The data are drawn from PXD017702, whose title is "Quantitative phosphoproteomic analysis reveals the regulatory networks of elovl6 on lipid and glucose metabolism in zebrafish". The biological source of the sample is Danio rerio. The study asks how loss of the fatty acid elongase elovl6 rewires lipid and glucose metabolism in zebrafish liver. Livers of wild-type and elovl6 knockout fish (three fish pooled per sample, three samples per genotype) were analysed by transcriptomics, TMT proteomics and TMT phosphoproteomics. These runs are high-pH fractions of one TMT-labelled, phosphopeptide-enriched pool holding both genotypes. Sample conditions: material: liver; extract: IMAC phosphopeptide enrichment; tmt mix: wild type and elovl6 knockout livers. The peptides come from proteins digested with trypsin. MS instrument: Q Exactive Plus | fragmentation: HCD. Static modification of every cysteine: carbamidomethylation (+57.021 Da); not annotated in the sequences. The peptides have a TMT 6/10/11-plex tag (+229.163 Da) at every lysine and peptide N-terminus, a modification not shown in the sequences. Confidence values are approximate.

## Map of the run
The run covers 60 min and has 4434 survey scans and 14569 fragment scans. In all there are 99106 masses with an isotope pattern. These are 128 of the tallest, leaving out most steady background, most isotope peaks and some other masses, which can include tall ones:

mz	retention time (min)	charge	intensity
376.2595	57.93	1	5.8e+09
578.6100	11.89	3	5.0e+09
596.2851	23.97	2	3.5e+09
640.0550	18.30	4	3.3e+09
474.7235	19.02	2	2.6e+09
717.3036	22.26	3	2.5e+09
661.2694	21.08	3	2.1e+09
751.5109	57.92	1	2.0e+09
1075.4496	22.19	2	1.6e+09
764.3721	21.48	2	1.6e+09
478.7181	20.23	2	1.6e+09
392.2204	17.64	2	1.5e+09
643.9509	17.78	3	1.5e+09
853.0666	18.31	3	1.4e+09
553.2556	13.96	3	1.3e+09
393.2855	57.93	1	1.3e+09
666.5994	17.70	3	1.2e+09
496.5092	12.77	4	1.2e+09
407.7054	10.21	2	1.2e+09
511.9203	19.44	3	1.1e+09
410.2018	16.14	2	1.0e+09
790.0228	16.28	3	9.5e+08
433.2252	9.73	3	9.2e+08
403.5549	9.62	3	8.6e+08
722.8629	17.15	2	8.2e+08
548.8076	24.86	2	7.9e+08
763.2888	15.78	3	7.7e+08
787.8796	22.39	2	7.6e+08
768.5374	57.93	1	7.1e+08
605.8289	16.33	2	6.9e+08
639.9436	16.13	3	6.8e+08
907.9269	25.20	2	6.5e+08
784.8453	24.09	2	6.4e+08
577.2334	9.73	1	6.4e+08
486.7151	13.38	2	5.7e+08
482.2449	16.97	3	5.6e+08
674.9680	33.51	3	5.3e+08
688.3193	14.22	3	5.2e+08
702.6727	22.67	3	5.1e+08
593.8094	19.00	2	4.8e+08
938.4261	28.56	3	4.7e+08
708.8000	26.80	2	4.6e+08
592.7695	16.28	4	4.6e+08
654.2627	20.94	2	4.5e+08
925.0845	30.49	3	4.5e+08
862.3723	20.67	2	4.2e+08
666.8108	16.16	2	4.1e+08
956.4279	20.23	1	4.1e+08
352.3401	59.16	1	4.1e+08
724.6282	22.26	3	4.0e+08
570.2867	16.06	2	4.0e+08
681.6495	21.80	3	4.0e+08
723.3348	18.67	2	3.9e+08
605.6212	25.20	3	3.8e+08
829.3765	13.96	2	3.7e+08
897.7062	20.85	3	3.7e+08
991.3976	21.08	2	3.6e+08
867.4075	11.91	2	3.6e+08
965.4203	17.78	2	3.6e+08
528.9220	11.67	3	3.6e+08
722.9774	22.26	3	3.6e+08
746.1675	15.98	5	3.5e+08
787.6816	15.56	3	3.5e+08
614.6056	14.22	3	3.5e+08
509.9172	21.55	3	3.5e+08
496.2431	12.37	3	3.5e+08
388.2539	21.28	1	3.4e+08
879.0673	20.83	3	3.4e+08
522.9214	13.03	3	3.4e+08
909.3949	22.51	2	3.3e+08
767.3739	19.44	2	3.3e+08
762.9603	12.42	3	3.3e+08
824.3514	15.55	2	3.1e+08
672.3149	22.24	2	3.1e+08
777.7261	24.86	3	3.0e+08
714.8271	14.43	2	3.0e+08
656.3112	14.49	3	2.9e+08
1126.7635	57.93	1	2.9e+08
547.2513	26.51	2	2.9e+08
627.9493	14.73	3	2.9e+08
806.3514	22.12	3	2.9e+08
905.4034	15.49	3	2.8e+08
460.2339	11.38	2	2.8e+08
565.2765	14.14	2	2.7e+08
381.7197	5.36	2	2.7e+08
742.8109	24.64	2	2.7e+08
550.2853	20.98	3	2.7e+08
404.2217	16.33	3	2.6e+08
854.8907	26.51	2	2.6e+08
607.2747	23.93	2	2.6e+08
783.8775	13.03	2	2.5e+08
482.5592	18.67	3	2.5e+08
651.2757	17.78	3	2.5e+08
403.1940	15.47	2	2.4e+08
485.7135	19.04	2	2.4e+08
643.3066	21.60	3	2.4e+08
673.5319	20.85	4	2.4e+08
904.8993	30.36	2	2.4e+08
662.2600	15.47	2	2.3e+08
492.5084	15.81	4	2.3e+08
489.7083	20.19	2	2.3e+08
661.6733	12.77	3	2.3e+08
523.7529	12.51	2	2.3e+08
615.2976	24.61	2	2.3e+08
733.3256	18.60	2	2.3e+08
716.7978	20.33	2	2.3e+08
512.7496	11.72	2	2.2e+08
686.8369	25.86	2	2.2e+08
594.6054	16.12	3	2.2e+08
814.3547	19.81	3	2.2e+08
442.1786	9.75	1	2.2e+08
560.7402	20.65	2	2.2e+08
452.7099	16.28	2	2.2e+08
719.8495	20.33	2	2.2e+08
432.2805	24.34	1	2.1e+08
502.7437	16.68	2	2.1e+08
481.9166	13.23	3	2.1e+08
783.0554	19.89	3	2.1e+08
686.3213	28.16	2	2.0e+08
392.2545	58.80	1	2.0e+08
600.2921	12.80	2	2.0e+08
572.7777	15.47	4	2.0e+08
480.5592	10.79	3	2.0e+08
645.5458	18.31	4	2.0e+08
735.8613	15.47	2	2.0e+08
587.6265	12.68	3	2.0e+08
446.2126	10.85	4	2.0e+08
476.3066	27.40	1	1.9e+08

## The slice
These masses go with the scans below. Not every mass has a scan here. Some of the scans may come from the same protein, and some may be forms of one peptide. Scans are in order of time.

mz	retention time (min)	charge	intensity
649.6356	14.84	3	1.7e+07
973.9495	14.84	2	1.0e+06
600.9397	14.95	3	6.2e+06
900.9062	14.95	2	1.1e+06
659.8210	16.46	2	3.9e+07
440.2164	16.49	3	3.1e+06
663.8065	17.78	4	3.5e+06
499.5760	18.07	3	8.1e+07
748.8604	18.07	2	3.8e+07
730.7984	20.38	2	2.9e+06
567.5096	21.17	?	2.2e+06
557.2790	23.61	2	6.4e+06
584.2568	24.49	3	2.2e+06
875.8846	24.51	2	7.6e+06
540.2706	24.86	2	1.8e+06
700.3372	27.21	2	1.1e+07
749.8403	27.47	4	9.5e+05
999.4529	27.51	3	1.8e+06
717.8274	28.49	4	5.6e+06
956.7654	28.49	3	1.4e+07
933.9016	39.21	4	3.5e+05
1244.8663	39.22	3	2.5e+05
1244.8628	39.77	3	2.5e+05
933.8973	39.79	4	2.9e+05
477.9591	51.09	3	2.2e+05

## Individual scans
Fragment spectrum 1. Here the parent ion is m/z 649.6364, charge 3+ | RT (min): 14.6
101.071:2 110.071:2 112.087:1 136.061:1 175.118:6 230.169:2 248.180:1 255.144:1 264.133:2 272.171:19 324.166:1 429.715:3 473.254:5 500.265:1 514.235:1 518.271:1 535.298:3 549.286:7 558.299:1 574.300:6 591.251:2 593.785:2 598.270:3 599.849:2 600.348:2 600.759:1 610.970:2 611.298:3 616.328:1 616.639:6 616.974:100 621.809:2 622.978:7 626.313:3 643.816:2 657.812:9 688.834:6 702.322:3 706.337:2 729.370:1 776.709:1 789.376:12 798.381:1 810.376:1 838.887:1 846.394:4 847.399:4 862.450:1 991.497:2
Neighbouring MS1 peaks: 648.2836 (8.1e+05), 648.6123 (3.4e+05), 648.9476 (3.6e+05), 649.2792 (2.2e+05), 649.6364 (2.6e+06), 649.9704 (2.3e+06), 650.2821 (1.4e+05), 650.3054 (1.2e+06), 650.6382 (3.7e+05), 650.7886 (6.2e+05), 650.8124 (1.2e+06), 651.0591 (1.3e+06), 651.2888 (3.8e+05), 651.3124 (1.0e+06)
Ions assigned:
616.974,prec-98^3
272.171,y2
789.376,b14-98^2
657.812,b11^2
574.300,y11-98^2
175.118,y1
688.834,y13-98^2
473.254,b3
702.322,b5
429.715,b6^2
535.298,y5-98
230.169,cleaved tag
101.071,imm Q
593.785,b10^2
706.337,b12^2
991.497,y10-98
112.087,imm R-17
862.450,y9-98
514.235,b8-17^2
255.144,y2-17
Putative peptide: AGDNDREGAAQPPS(+79.97)PR, secure, 99%

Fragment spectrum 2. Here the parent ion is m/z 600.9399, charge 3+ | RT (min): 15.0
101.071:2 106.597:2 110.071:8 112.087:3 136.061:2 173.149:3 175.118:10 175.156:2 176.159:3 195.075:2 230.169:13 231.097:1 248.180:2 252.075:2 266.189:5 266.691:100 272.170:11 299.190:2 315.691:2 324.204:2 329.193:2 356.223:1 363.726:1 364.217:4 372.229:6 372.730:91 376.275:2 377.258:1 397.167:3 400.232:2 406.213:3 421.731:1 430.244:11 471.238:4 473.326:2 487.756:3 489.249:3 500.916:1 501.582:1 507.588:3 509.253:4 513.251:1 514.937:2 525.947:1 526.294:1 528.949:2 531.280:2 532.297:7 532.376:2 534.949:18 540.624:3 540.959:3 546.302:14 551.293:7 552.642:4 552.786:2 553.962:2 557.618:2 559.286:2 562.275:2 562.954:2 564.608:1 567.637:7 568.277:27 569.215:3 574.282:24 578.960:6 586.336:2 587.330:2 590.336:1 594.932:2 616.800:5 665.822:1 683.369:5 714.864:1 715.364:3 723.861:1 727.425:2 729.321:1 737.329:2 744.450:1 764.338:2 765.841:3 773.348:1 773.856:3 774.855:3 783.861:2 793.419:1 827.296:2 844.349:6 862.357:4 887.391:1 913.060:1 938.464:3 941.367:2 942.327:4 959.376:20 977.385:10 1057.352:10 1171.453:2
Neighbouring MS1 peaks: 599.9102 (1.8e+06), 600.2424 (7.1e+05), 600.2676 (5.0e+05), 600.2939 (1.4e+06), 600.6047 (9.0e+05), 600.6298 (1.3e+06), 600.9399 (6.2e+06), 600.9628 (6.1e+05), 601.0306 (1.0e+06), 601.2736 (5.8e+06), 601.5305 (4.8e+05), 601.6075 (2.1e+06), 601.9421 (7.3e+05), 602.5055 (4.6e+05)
Ions assigned:
266.691,y2^2
372.730,y4^2
568.277,prec-98^3
959.376,b7-98
230.169,cleaved tag
430.244,y5^2
1057.352,b7
175.118,y1
844.349,b6-98
616.800,y8^2
942.327,b6
364.217,y4-17^2
471.238,b3-98
112.087,imm R-17
569.215,b3
397.167,b1
487.756,y6^2
1171.453,b9-98
594.932,prec-18^3
532.376,y2
324.204,y3^2
315.691,y3-17^2
827.296,b5
727.425,y4-17
421.731,y5-17^2
363.726,y4-18^2
729.321,b5-98
744.450,y4
Putative peptide: S(+79.97)GDEEDDPDKR, secure, 99%

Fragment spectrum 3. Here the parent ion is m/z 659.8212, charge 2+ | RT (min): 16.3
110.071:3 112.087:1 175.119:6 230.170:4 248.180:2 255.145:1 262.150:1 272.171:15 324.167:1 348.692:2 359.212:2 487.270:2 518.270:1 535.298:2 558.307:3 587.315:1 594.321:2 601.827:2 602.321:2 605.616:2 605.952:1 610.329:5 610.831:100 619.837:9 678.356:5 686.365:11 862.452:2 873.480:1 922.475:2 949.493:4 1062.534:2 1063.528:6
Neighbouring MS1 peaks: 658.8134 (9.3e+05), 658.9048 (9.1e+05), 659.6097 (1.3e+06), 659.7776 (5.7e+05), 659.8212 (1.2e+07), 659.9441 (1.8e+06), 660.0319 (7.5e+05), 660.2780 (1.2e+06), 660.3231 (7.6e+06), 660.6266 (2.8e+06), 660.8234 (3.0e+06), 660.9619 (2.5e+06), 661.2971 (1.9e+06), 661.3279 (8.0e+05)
Ions assigned:
610.831,prec-98^2
272.171,y2
686.365,b5
175.119,y1
230.170,cleaved tag
949.493,b8-98
558.307,b4
359.212,b1
535.298,y5-98
862.452,b7-18
487.270,b3
112.087,imm R-17
255.145,y2-17
Putative peptide: EGAAQPPS(+79.97)PR, secure, 99%

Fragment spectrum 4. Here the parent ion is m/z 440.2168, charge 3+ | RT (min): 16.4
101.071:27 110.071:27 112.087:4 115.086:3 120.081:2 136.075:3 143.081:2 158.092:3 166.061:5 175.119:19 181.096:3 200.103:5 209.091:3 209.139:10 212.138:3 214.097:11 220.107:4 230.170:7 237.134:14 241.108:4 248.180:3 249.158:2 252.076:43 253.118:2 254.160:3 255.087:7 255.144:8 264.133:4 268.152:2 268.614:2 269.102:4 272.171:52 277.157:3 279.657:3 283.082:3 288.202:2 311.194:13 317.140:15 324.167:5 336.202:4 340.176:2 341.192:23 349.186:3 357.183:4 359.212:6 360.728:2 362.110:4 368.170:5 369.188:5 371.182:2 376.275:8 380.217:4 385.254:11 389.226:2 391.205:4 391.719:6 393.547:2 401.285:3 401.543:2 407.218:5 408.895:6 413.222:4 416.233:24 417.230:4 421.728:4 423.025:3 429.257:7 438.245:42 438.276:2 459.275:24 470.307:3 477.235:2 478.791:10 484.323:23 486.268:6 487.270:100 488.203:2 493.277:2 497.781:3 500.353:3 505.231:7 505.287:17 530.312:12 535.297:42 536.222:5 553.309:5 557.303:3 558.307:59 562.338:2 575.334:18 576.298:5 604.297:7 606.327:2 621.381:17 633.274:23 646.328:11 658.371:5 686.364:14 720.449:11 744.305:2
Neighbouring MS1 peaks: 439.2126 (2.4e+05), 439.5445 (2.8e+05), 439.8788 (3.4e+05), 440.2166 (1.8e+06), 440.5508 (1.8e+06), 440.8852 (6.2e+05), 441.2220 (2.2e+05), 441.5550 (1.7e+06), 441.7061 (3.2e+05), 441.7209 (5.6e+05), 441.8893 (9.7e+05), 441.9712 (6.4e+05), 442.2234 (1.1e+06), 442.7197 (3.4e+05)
Same neutral mass as scan 3, at another charge and at about the same time. Shared peaks include that scan's b1, b3, b4, b5, y1 and y2.
Ions assigned:
487.270,b3
558.307,b4
272.171,y2
438.245,y4-98
535.297,y5-98
101.071,imm Q
416.233,b2
459.275,a3
341.192,y3-98
633.274,y5
175.119,y1
317.140,y5^2
686.364,b5
530.312,a4
255.144,y2-17
230.170,cleaved tag
359.212,b1
658.371,a5
536.222,y4
200.103,int AQ
112.087,imm R-17
362.110,int PPS(+79.97)
115.086,int AA-28
254.160,y2-18
158.092,y1-17
268.152,y5-98^2
143.081,int AA
744.305,y6-17
268.614,y4^2
Putative peptide: EGAAQPPS(+79.97)PR, secure, 99%

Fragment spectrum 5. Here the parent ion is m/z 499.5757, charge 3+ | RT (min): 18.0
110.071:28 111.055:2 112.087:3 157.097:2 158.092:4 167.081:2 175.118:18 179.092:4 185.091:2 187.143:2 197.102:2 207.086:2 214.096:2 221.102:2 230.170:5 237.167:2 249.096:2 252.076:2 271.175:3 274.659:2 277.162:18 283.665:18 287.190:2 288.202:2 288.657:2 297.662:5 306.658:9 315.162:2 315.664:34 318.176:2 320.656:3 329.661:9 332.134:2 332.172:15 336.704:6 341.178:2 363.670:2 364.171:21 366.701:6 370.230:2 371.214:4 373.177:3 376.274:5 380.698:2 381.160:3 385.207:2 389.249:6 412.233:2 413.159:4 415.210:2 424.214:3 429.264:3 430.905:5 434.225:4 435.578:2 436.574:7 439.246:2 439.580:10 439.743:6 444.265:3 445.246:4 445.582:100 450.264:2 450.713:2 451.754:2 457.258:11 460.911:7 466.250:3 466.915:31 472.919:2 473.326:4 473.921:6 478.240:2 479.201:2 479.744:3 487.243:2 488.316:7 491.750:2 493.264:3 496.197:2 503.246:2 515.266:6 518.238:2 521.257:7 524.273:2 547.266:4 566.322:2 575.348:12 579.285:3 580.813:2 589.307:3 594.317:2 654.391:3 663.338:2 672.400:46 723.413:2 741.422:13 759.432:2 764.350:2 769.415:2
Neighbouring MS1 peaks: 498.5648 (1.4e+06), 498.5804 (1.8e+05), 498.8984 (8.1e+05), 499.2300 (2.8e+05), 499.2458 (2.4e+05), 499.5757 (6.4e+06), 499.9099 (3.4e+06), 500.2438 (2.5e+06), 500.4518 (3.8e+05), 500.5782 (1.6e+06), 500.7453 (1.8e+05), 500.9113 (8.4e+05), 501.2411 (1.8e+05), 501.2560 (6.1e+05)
Ions assigned:
672.400,y6
466.915,prec-98^3
110.071,imm H
364.171,b5-98^2
175.118,y1
741.422,y7-98
575.348,y5
457.258,b3-64
329.661,b4^2
521.257,b3
488.316,y4
439.743,y8-98^2
336.704,y6^2
389.249,y3
230.170,cleaved tag
158.092,y1-17
434.225,b2
413.159,b5^2
371.214,y7-98^2
654.391,y6-18
271.175,y2-17
320.656,b4-18^2
493.264,a3
112.087,imm R-17
496.197,b7-18^2
594.317,b4-64
478.240,prec-64^3
288.202,y2
287.190,b1
385.207,int PSVT
503.246,b3-18
Putative peptide: GM(+15.99)SHS(+79.97)PSVTLR, secure, 99%

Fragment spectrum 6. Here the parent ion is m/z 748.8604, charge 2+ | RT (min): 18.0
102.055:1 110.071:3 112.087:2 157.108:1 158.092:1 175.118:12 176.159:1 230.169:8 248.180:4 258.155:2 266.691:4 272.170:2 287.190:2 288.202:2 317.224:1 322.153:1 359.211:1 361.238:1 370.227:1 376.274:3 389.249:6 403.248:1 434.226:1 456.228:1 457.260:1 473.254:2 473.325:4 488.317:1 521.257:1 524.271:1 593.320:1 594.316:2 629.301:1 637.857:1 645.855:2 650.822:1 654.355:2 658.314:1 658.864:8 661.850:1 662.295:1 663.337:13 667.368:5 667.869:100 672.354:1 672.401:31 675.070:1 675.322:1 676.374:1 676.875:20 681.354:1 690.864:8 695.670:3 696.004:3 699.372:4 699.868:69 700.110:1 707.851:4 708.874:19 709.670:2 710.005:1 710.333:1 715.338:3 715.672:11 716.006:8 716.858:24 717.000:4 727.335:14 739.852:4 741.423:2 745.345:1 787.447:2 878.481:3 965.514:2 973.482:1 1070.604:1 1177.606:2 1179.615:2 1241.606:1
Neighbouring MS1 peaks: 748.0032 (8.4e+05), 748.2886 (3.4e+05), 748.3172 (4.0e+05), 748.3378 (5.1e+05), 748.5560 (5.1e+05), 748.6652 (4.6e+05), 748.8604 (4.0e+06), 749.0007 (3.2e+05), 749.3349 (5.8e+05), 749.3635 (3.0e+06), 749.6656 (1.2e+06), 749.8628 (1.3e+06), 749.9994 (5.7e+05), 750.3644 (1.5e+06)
The same neutral mass as scan 5, in a different charge state and at about the same time. Recurring here: that scan's b1, b2, b3, y1, y2, y3, y4 and y6.
Ions assigned:
699.868,prec-98^2
672.401,y6
716.858,prec-64^2
727.335,b5-98
175.118,y1
230.169,cleaved tag
389.249,y3
739.852,prec-18^2
110.071,imm H
878.481,y8-98
112.087,imm R-17
741.423,y7-98
288.202,y2
594.316,b4-64
965.514,y9-98
287.190,b1
488.317,y4
434.226,b2
158.092,y1-17
157.108,y1-18
521.257,b3
457.260,b3-64
370.227,b2-64
658.314,b4
Putative peptide: GM(+15.99)SHS(+79.97)PSVTLR, secure, 98%

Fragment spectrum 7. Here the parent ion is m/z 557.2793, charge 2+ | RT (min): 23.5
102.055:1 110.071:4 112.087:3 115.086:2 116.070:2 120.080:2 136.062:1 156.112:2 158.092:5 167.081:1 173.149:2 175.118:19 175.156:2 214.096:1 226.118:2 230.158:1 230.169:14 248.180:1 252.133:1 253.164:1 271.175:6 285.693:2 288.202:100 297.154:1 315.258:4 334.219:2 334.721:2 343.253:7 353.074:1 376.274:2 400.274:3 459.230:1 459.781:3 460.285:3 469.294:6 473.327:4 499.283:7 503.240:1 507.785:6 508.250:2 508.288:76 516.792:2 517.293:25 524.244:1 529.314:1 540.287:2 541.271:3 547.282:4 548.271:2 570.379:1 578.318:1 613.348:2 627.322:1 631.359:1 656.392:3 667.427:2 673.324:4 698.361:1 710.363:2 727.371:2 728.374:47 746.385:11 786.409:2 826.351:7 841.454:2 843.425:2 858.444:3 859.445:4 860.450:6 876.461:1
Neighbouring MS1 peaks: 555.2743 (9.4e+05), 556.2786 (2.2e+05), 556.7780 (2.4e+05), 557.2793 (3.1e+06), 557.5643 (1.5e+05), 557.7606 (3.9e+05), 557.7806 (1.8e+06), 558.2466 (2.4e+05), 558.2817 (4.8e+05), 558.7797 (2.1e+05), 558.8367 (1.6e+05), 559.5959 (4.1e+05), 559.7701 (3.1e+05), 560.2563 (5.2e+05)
Ions assigned:
288.202,y2
508.288,prec-98^2
728.374,b6-98
175.118,y1
230.169,cleaved tag
826.351,b6
343.253,b1
469.294,b3-98
271.175,y2-17
158.092,y1-17
547.282,y5
315.258,a1
673.324,y7-98
400.274,b2
112.087,imm R-17
841.454,b7-98
613.348,b5-98
548.271,prec-18^2
Putative peptide: IGS(+79.97)SGDLR, probable, 90%

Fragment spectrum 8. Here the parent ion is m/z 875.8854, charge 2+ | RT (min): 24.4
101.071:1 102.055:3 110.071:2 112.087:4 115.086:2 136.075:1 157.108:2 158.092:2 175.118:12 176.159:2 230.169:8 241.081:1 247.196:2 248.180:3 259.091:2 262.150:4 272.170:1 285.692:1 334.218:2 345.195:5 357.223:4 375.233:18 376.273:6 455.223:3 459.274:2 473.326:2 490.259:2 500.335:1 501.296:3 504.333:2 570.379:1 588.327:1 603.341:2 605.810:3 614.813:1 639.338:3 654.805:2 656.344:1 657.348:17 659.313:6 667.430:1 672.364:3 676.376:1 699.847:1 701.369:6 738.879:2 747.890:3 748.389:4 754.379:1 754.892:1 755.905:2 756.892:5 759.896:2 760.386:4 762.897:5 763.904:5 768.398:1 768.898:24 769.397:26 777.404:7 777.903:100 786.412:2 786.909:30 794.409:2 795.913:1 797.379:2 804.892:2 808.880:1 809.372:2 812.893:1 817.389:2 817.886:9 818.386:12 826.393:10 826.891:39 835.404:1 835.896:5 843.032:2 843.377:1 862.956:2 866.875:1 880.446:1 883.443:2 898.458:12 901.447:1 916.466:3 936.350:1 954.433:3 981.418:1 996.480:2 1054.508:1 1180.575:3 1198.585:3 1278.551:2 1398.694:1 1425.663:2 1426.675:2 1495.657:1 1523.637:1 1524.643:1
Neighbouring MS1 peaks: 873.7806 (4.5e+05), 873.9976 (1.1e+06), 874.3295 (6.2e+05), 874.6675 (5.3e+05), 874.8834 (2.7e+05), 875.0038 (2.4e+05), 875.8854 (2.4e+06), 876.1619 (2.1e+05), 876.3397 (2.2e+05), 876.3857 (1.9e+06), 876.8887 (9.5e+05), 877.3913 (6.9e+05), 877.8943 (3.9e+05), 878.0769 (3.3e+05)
Ions assigned:
826.891,prec-98^2
375.233,y3
657.348,b4-98
175.118,y1
898.458,y8-98
230.169,cleaved tag
345.195,b1
112.087,imm R-17
357.223,y3-18
262.150,y2
672.364,y6-98
501.296,b2
102.055,imm E
603.341,y5
490.259,y4
157.108,y1-18
1278.551,b9-98
158.092,y1-17
883.443,b6-98
588.327,b3
981.418,b6
866.875,prec-18^2
Putative peptide: DRSS(+79.97)PES(+79.97)LDLSR, secure, 98%

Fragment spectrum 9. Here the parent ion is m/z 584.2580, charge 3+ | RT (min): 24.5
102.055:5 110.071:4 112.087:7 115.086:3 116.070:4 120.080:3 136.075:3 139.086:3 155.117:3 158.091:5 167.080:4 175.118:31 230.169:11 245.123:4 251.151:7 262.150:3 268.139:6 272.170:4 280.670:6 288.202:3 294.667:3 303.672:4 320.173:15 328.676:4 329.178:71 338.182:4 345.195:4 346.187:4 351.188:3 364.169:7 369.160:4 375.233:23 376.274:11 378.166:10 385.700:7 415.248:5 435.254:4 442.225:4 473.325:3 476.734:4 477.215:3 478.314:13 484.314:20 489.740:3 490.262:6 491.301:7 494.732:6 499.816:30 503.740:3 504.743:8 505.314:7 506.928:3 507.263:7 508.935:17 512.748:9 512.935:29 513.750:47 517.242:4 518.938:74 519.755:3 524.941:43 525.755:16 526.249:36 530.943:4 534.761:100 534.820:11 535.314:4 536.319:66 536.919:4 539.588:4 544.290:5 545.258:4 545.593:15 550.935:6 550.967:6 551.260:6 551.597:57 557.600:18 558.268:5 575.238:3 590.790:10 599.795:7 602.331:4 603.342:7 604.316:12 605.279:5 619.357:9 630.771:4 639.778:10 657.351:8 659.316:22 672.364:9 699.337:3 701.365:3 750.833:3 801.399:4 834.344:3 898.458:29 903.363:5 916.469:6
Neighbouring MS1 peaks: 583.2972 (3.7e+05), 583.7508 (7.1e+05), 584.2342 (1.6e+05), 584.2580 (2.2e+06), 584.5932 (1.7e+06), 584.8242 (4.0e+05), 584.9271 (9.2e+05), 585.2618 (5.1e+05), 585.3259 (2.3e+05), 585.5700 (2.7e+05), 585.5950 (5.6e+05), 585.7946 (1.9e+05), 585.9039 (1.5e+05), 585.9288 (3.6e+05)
Same neutral mass as scan 8, in a different charge state and at about the same time. The peaks in common include scan 8's b1, y1, y2, y3, y4 and y5.
Ions assigned:
329.178,b4-98^2
551.597,prec-98^3
175.118,y1
898.458,y8-98
375.233,y3
230.169,cleaved tag
378.166,b4^2
639.778,b9-98^2
672.364,y6-98
657.351,b4-98
603.342,y5
251.151,b2^2
112.087,imm R-17
490.262,y4
102.055,imm E
158.091,y1-17
801.399,y7-98
345.195,b1
245.123,y2-17
369.160,b4-18^2
442.225,b6-98^2
262.150,y2
294.667,b3^2
Putative peptide: DRSS(+79.97)PES(+79.97)LDLSR, probable, 90%; or DRS(+79.97)SPES(+79.97)LDLSR, outside chance, 5%

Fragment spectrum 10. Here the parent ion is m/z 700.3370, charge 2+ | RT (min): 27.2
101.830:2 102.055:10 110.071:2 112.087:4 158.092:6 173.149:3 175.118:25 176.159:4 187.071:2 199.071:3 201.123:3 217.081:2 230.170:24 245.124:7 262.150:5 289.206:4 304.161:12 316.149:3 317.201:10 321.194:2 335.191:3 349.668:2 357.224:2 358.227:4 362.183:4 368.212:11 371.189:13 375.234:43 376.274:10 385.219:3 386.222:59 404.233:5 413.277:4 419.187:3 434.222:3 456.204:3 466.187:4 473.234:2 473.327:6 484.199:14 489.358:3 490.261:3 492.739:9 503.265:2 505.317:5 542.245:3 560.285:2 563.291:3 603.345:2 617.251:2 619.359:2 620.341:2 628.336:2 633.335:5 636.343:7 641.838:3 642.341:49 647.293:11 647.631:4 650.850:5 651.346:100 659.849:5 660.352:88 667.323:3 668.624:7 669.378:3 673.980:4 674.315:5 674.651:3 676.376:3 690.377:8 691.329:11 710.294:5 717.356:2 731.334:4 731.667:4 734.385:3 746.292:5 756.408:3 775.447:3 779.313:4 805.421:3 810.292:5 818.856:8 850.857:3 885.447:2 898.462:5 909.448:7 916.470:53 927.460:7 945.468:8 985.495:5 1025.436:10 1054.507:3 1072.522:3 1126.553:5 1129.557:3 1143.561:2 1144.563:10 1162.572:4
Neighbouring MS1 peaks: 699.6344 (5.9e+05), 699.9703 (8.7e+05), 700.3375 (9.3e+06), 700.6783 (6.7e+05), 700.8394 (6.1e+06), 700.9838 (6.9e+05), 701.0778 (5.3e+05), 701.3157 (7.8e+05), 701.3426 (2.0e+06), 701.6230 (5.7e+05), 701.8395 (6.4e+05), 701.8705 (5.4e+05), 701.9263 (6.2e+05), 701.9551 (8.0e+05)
Compared with scan 9, this peptide measures about 351.09 Da lighter. The peaks in common include that scan's y1, y2, y3, y4 and y5.
Ions assigned:
651.346,prec-98^2
386.222,b2-98
916.470,y8
375.234,y3
175.118,y1
230.170,cleaved tag
484.199,b2
691.329,prec-18^2
317.201,b1
1025.436,b7
102.055,imm E
690.377,y6
927.460,b7-98
245.124,y2-17
158.092,y1-17
898.462,y8-18
985.495,y9-98
262.150,y2
710.294,b4
466.187,b2-18
289.206,a1
779.313,b5-18
112.087,imm R-17
456.204,a2
199.071,int ES-18
490.261,y4
316.149,int SLD
201.123,int SL
542.245,int PESLD
473.234,y4-17
357.224,y3-18
603.345,y5
217.081,int ES
Putative peptide: SS(+79.97)PESLDLSR, secure, 99%

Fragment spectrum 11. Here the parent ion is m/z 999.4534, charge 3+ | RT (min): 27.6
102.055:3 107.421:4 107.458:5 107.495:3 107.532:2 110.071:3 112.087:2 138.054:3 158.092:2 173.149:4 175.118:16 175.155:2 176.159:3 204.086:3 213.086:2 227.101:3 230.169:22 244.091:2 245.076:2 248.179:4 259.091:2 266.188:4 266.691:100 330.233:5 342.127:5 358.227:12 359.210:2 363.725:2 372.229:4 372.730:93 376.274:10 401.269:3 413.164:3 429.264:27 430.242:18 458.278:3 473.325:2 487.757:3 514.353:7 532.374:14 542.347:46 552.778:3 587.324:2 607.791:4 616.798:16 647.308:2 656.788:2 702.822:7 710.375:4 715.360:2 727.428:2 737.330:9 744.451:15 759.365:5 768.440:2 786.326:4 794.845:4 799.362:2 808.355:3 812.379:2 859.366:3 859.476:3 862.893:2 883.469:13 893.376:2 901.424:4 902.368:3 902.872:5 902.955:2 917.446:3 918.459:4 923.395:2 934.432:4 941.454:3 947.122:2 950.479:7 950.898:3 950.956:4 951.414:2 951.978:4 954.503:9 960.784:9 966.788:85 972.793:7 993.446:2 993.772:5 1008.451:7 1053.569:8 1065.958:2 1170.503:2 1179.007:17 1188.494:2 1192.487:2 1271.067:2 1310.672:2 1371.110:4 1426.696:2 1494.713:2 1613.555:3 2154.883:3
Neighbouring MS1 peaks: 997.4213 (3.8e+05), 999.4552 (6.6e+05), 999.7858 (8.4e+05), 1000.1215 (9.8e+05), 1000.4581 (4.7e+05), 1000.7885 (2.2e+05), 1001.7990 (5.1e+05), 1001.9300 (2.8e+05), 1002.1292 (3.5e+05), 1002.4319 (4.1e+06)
Compared with scan 2, the neutral mass is about 1195.54 Da heavier. The peaks in common include that scan's y1, y2, y2^2, y4, y4^2, y5^2, y6^2 and y8^2.
Ions assigned:
266.691,y2^2
372.730,y4^2
966.788,prec-98^3
542.347,b3
429.264,b2
230.169,cleaved tag
430.242,y5^2
1179.007,y19-98^2
175.118,y1
616.798,y8^2
744.451,y4
532.374,y2
883.469,b6
358.227,b1
954.503,b7
737.330,y11-98^2
1053.569,b8
514.353,a3
702.822,y10^2
1008.451,y16-98^2
330.233,a1
342.127,int PED
993.772,prec-17^3
786.326,y11^2
794.845,y12-98^2
607.791,y8-18^2
413.164,int PEDA
859.476,y5
487.757,y6^2
859.366,y13-98^2
102.055,imm E
401.269,a2
227.101,int PE
259.091,int EE
112.087,imm R-17
213.086,int DP
245.076,int ED
923.395,y14-98^2
768.440,b5
1065.958,y17-98^2
158.092,y1-17
727.428,y4-17
993.446,prec-18^3
363.725,y4-18^2
1271.067,y21-98^2
1310.672,b10
1494.713,b12-98
Putative peptide: QAIPEDAVQEDS(+79.97)GDEEDDPDKR, secure, 99%

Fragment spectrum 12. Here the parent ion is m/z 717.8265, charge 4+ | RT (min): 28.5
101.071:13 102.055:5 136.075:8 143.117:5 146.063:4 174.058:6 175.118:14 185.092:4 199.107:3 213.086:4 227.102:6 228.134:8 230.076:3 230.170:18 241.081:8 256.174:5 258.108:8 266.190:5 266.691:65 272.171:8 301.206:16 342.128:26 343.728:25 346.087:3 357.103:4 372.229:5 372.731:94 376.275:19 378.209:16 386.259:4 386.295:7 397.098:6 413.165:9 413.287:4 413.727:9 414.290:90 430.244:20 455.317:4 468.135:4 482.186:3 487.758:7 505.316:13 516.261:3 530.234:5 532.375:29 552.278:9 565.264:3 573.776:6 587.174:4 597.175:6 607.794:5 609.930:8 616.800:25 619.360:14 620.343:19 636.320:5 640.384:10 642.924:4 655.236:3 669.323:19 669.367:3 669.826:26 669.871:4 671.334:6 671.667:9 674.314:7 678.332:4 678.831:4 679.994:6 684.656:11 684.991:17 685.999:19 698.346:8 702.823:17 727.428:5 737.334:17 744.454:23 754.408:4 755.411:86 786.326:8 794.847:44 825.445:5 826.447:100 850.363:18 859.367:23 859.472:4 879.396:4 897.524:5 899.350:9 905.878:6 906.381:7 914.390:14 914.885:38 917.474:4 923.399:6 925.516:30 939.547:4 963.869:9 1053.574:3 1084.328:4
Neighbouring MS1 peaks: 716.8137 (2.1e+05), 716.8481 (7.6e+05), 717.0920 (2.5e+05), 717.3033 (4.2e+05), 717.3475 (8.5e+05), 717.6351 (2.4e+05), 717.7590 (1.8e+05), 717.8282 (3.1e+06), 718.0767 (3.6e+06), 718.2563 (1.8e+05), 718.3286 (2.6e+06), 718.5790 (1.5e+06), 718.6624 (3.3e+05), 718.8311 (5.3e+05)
Compared with scan 11, this peptide measures about 128.06 Da lighter. The peaks in common include that scan's y4, y4^2, y5, y5^2, y6^2, y8^2, y10^2 and y11^2. Shifted by that mass: that scan's b2 to 301.206 (b1 here), b3 to 414.290 (b2 here), b5 to 640.384 (b4 here), b6 to 755.411 (b5 here), b7 to 826.447 (b6 here).
Ions assigned:
826.447,b6
372.731,y4^2
414.290,b2
755.411,b5
266.691,y2^2
794.847,y12-98^2
925.516,b7
532.375,y2
342.128,int PED
616.800,y8^2
859.367,y13-98^2
744.454,y4
430.244,y5^2
230.170,cleaved tag
737.334,y11-98^2
702.823,y10^2
301.206,b1
175.118,y1
101.071,imm Q
640.384,b4
899.350,y13-18^2
552.278,y7^2
963.869,y14-17^2
413.165,int PEDA
258.108,int QE
228.134,int VQ
786.326,y11^2
386.295,a2
674.314,y9^2
487.758,y6^2
923.399,y14-98^2
227.102,int PE
607.794,y8-18^2
102.055,imm E
727.428,y4-17
897.524,a7
859.472,y5
213.086,int DP
185.092,int DP-28
1053.574,b8
199.107,int PE-28
Putative peptide: AIPEDAVQEDS(+79.97)GDEEDDPDKR, secure, 99%

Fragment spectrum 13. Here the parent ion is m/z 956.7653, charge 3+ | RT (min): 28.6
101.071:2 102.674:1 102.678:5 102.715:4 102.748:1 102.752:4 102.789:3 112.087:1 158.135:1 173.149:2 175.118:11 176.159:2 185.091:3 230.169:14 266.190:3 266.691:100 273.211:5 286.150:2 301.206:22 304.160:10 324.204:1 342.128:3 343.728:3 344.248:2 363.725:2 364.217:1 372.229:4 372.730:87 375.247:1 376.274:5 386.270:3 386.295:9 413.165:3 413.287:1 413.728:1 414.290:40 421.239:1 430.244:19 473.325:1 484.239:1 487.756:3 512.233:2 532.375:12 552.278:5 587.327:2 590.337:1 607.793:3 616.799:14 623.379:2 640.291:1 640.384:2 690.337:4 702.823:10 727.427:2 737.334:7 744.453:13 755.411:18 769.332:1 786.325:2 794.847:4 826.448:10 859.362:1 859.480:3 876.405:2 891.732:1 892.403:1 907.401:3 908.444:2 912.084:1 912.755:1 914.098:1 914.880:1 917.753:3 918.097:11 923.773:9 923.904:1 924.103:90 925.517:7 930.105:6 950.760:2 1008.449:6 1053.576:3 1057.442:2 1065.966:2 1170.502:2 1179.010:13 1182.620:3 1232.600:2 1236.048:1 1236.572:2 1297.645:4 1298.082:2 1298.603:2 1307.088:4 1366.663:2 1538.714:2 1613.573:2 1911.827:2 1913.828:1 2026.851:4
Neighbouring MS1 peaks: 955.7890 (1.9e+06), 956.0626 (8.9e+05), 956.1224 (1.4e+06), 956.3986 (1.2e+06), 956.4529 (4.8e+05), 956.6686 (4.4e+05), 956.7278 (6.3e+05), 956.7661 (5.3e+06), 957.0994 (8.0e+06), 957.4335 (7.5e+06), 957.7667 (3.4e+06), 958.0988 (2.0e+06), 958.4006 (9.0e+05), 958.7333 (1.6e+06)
Same neutral mass as scan 12, at another charge and at about the same time. Shared peaks include scan 12's y4^2, y5, y5^2, y6^2, y7^2, y8^2, y10^2 and y11^2.
Ions assigned:
266.691,y2^2
924.103,prec-98^3
372.730,y4^2
414.290,b2
301.206,b1
430.244,y5^2
755.411,b5
616.799,y8^2
230.169,cleaved tag
744.453,y4
1179.010,y19-98^2
532.375,y2
175.118,y1
826.448,b6
702.823,y10^2
386.295,a2
925.517,b7
737.334,y11-98^2
1008.449,y16-98^2
273.211,a1
552.278,y7^2
794.847,y12-98^2
1297.645,b10
2026.851,b17-98
859.480,y5
1053.576,b8
487.756,y6^2
1182.620,b9
413.165,int PEDA
607.793,y8-18^2
342.128,int PED
640.384,b4
786.325,y11^2
1298.603,b20-98^2
727.427,y4-17
1538.714,b13-98
363.725,y4-18^2
950.760,prec-18^3
1057.442,y16^2
512.233,int PEDAV
1911.827,b16-98
1366.663,b11-98
1065.966,y17-98^2
1232.600,y8
101.071,imm Q
364.217,y4-17^2
859.362,y13-98^2
112.087,imm R-17
421.239,y5-18^2
324.204,y3^2
640.291,int PEDAVQ
Putative peptide: AIPEDAVQEDS(+79.97)GDEEDDPDKR, secure, 99%

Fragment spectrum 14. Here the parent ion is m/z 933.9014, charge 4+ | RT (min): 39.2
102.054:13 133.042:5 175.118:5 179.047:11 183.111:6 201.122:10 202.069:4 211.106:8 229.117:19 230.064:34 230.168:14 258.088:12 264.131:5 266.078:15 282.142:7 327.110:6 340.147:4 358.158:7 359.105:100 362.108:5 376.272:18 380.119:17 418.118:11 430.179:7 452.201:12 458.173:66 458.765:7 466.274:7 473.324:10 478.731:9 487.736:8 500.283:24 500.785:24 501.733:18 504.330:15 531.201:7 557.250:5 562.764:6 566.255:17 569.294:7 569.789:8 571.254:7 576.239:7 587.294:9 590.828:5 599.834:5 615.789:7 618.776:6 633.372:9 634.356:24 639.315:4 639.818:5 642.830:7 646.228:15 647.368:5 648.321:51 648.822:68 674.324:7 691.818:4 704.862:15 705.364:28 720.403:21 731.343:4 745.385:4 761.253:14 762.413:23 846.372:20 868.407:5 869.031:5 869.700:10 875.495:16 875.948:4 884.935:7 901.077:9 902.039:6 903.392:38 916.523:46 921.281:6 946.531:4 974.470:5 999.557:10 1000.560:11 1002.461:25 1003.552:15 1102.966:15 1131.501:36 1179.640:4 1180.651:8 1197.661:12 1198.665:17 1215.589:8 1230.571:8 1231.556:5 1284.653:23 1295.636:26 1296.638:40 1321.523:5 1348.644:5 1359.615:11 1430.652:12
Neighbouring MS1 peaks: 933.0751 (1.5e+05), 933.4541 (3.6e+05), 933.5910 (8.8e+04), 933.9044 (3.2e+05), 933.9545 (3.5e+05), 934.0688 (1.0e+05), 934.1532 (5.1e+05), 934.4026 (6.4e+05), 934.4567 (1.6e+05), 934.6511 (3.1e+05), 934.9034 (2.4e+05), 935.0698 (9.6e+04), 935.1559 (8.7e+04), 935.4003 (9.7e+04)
Ions assigned:
903.392,b7
1131.501,b9
1002.461,b8
634.356,y3
1284.653,y10-98
762.413,y4
846.372,b6
875.495,y5
1003.552,y7
646.228,int PCCLD
1102.966,y17-98^2
230.168,cleaved tag
761.253,int PCCLDD
102.054,imm E
1430.652,b12
418.118,int PCC
1359.615,b11
587.294,b3
1230.571,b10
674.324,b4
642.830,y10-98^2
531.201,int PCCL
358.158,int EVE
974.470,a8
133.042,imm C(cam)
745.385,y4-17
946.531,y6
731.343,b5
340.147,int EVE-18
691.818,y10^2
Putative peptide: DNQSGDGVEVEAPCCLDDCPS(+79.97)DGALQKEE, secure, 99%

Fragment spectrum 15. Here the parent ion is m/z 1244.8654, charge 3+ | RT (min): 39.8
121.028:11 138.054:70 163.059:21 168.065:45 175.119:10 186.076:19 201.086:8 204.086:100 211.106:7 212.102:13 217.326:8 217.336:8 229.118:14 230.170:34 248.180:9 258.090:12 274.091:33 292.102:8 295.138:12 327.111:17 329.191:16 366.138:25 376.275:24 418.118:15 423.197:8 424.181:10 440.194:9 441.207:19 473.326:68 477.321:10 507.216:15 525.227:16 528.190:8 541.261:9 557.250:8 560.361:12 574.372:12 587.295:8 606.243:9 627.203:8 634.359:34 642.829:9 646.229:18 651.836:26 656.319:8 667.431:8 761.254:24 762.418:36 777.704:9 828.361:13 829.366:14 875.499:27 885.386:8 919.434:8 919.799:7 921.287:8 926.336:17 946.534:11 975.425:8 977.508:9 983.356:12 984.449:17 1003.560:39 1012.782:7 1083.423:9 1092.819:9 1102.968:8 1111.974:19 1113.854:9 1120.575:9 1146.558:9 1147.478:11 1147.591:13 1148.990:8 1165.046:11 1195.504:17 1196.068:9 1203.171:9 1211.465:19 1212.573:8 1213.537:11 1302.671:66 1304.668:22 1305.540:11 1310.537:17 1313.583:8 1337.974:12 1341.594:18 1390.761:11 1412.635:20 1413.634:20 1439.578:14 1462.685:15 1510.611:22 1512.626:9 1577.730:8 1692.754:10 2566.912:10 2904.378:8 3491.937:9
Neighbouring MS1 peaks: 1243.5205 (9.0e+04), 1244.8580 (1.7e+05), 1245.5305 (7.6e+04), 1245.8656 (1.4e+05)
The same neutral mass as scan 14, in a different charge state. A modification may sit on another residue here, which would move the fragments between the two sites. The peaks in common include that scan's b3, y3, y4, y5, y6 and y7.
Ions assigned:
1302.671,y10
1003.560,y7
762.418,y4
634.359,y3
230.170,cleaved tag
875.499,y5
651.836,y10^2
761.254,int PCCLDD
1510.611,b12
1413.634,b12-98 iso1
1412.635,b12-98
1111.974,y17^2
1211.465,b9
646.229,int PCCLD
1341.594,b11-98
1310.537,b10
926.336,b6
984.449,b8-98
1462.685,y11
418.118,int PCC
1439.578,b11
829.366,b6-98 iso1
828.361,b6-98
983.356,b7
1147.478,y18^2
946.534,y6
1692.754,y13
541.261,int PSDGAL
642.829,y10-18^2
885.386,b7-98
1212.573,b10-98
656.319,b4-98
1102.968,y17-18^2
587.295,b3
1577.730,y12
Putative peptide: DNQS(+79.97)GDGVEVEAPCCLDDCPSDGALQKEE, secure, 99%

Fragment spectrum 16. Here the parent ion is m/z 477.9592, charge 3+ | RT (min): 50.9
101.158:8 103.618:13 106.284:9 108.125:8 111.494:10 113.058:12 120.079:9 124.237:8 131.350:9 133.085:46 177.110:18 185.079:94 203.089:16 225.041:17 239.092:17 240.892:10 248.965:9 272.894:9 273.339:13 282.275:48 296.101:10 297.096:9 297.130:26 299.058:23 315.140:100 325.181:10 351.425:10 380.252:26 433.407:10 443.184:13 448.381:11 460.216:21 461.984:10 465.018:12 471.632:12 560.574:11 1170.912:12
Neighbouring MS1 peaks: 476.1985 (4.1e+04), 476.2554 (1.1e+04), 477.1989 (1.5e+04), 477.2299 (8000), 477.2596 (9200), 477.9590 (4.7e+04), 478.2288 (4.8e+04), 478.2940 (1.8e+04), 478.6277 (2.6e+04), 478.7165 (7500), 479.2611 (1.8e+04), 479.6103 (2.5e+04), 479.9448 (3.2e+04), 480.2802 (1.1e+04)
Ions assigned: -
Putative peptide: not identified

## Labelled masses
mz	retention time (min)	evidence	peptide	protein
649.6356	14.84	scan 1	AGDNDREGAAQPPS(+79.97)PR	prox1a
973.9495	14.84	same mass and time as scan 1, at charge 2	AGDNDREGAAQPPS(+79.97)PR	prox1a
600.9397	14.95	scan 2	S(+79.97)GDEEDDPDKR	hdac1
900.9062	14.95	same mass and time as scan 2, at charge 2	S(+79.97)GDEEDDPDKR	hdac1
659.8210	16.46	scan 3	EGAAQPPS(+79.97)PR	prox1a
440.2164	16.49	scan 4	EGAAQPPS(+79.97)PR	prox1a
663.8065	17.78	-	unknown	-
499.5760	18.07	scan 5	GM(+15.99)SHS(+79.97)PSVTLR	prox1a
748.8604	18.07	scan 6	GM(+15.99)SHS(+79.97)PSVTLR	prox1a
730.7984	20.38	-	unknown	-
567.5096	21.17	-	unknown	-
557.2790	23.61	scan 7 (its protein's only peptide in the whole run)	IGS(+79.97)SGDLR	rab11fip2 (rests on one peptide)
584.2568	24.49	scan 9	DRSS(+79.97)PES(+79.97)LDLSR (site uncertain)	prox1a
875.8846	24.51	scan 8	DRSS(+79.97)PES(+79.97)LDLSR	prox1a
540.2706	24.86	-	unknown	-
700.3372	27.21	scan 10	SS(+79.97)PESLDLSR	prox1a
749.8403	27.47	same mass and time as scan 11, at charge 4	QAIPEDAVQEDS(+79.97)GDEEDDPDKR	hdac1
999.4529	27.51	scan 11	QAIPEDAVQEDS(+79.97)GDEEDDPDKR	hdac1
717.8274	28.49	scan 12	AIPEDAVQEDS(+79.97)GDEEDDPDKR	hdac1
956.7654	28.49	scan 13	AIPEDAVQEDS(+79.97)GDEEDDPDKR	hdac1
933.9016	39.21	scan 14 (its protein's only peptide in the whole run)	DNQSGDGVEVEAPCCLDDCPS(+79.97)DGALQKEE	fam120c (rests on one peptide)
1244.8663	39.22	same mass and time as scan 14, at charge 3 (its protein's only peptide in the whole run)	DNQSGDGVEVEAPCCLDDCPS(+79.97)DGALQKEE	fam120c (rests on one peptide)
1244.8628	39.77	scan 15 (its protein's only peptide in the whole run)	DNQS(+79.97)GDGVEVEAPCCLDDCPSDGALQKEE	fam120c (rests on one peptide)
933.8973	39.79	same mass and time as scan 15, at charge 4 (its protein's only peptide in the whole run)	DNQS(+79.97)GDGVEVEAPCCLDDCPSDGALQKEE	fam120c (rests on one peptide)
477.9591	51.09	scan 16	unknown	-

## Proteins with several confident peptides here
- Scans 1, 3, 4, 5, 6, 8, 9 and 10: 5 peptides of Prospero homeobox protein 1a isoform X1 (prox1a, A0AC58HM34). These scans cover residues 175-201 and 511-522 of its 740 residues.
- Scans 2, 11, 12 and 13: 3 peptides of Histone deacetylase 1 (hdac1, A0A2R8QIW0). These scans cover residues 383-404 of its 484 residues.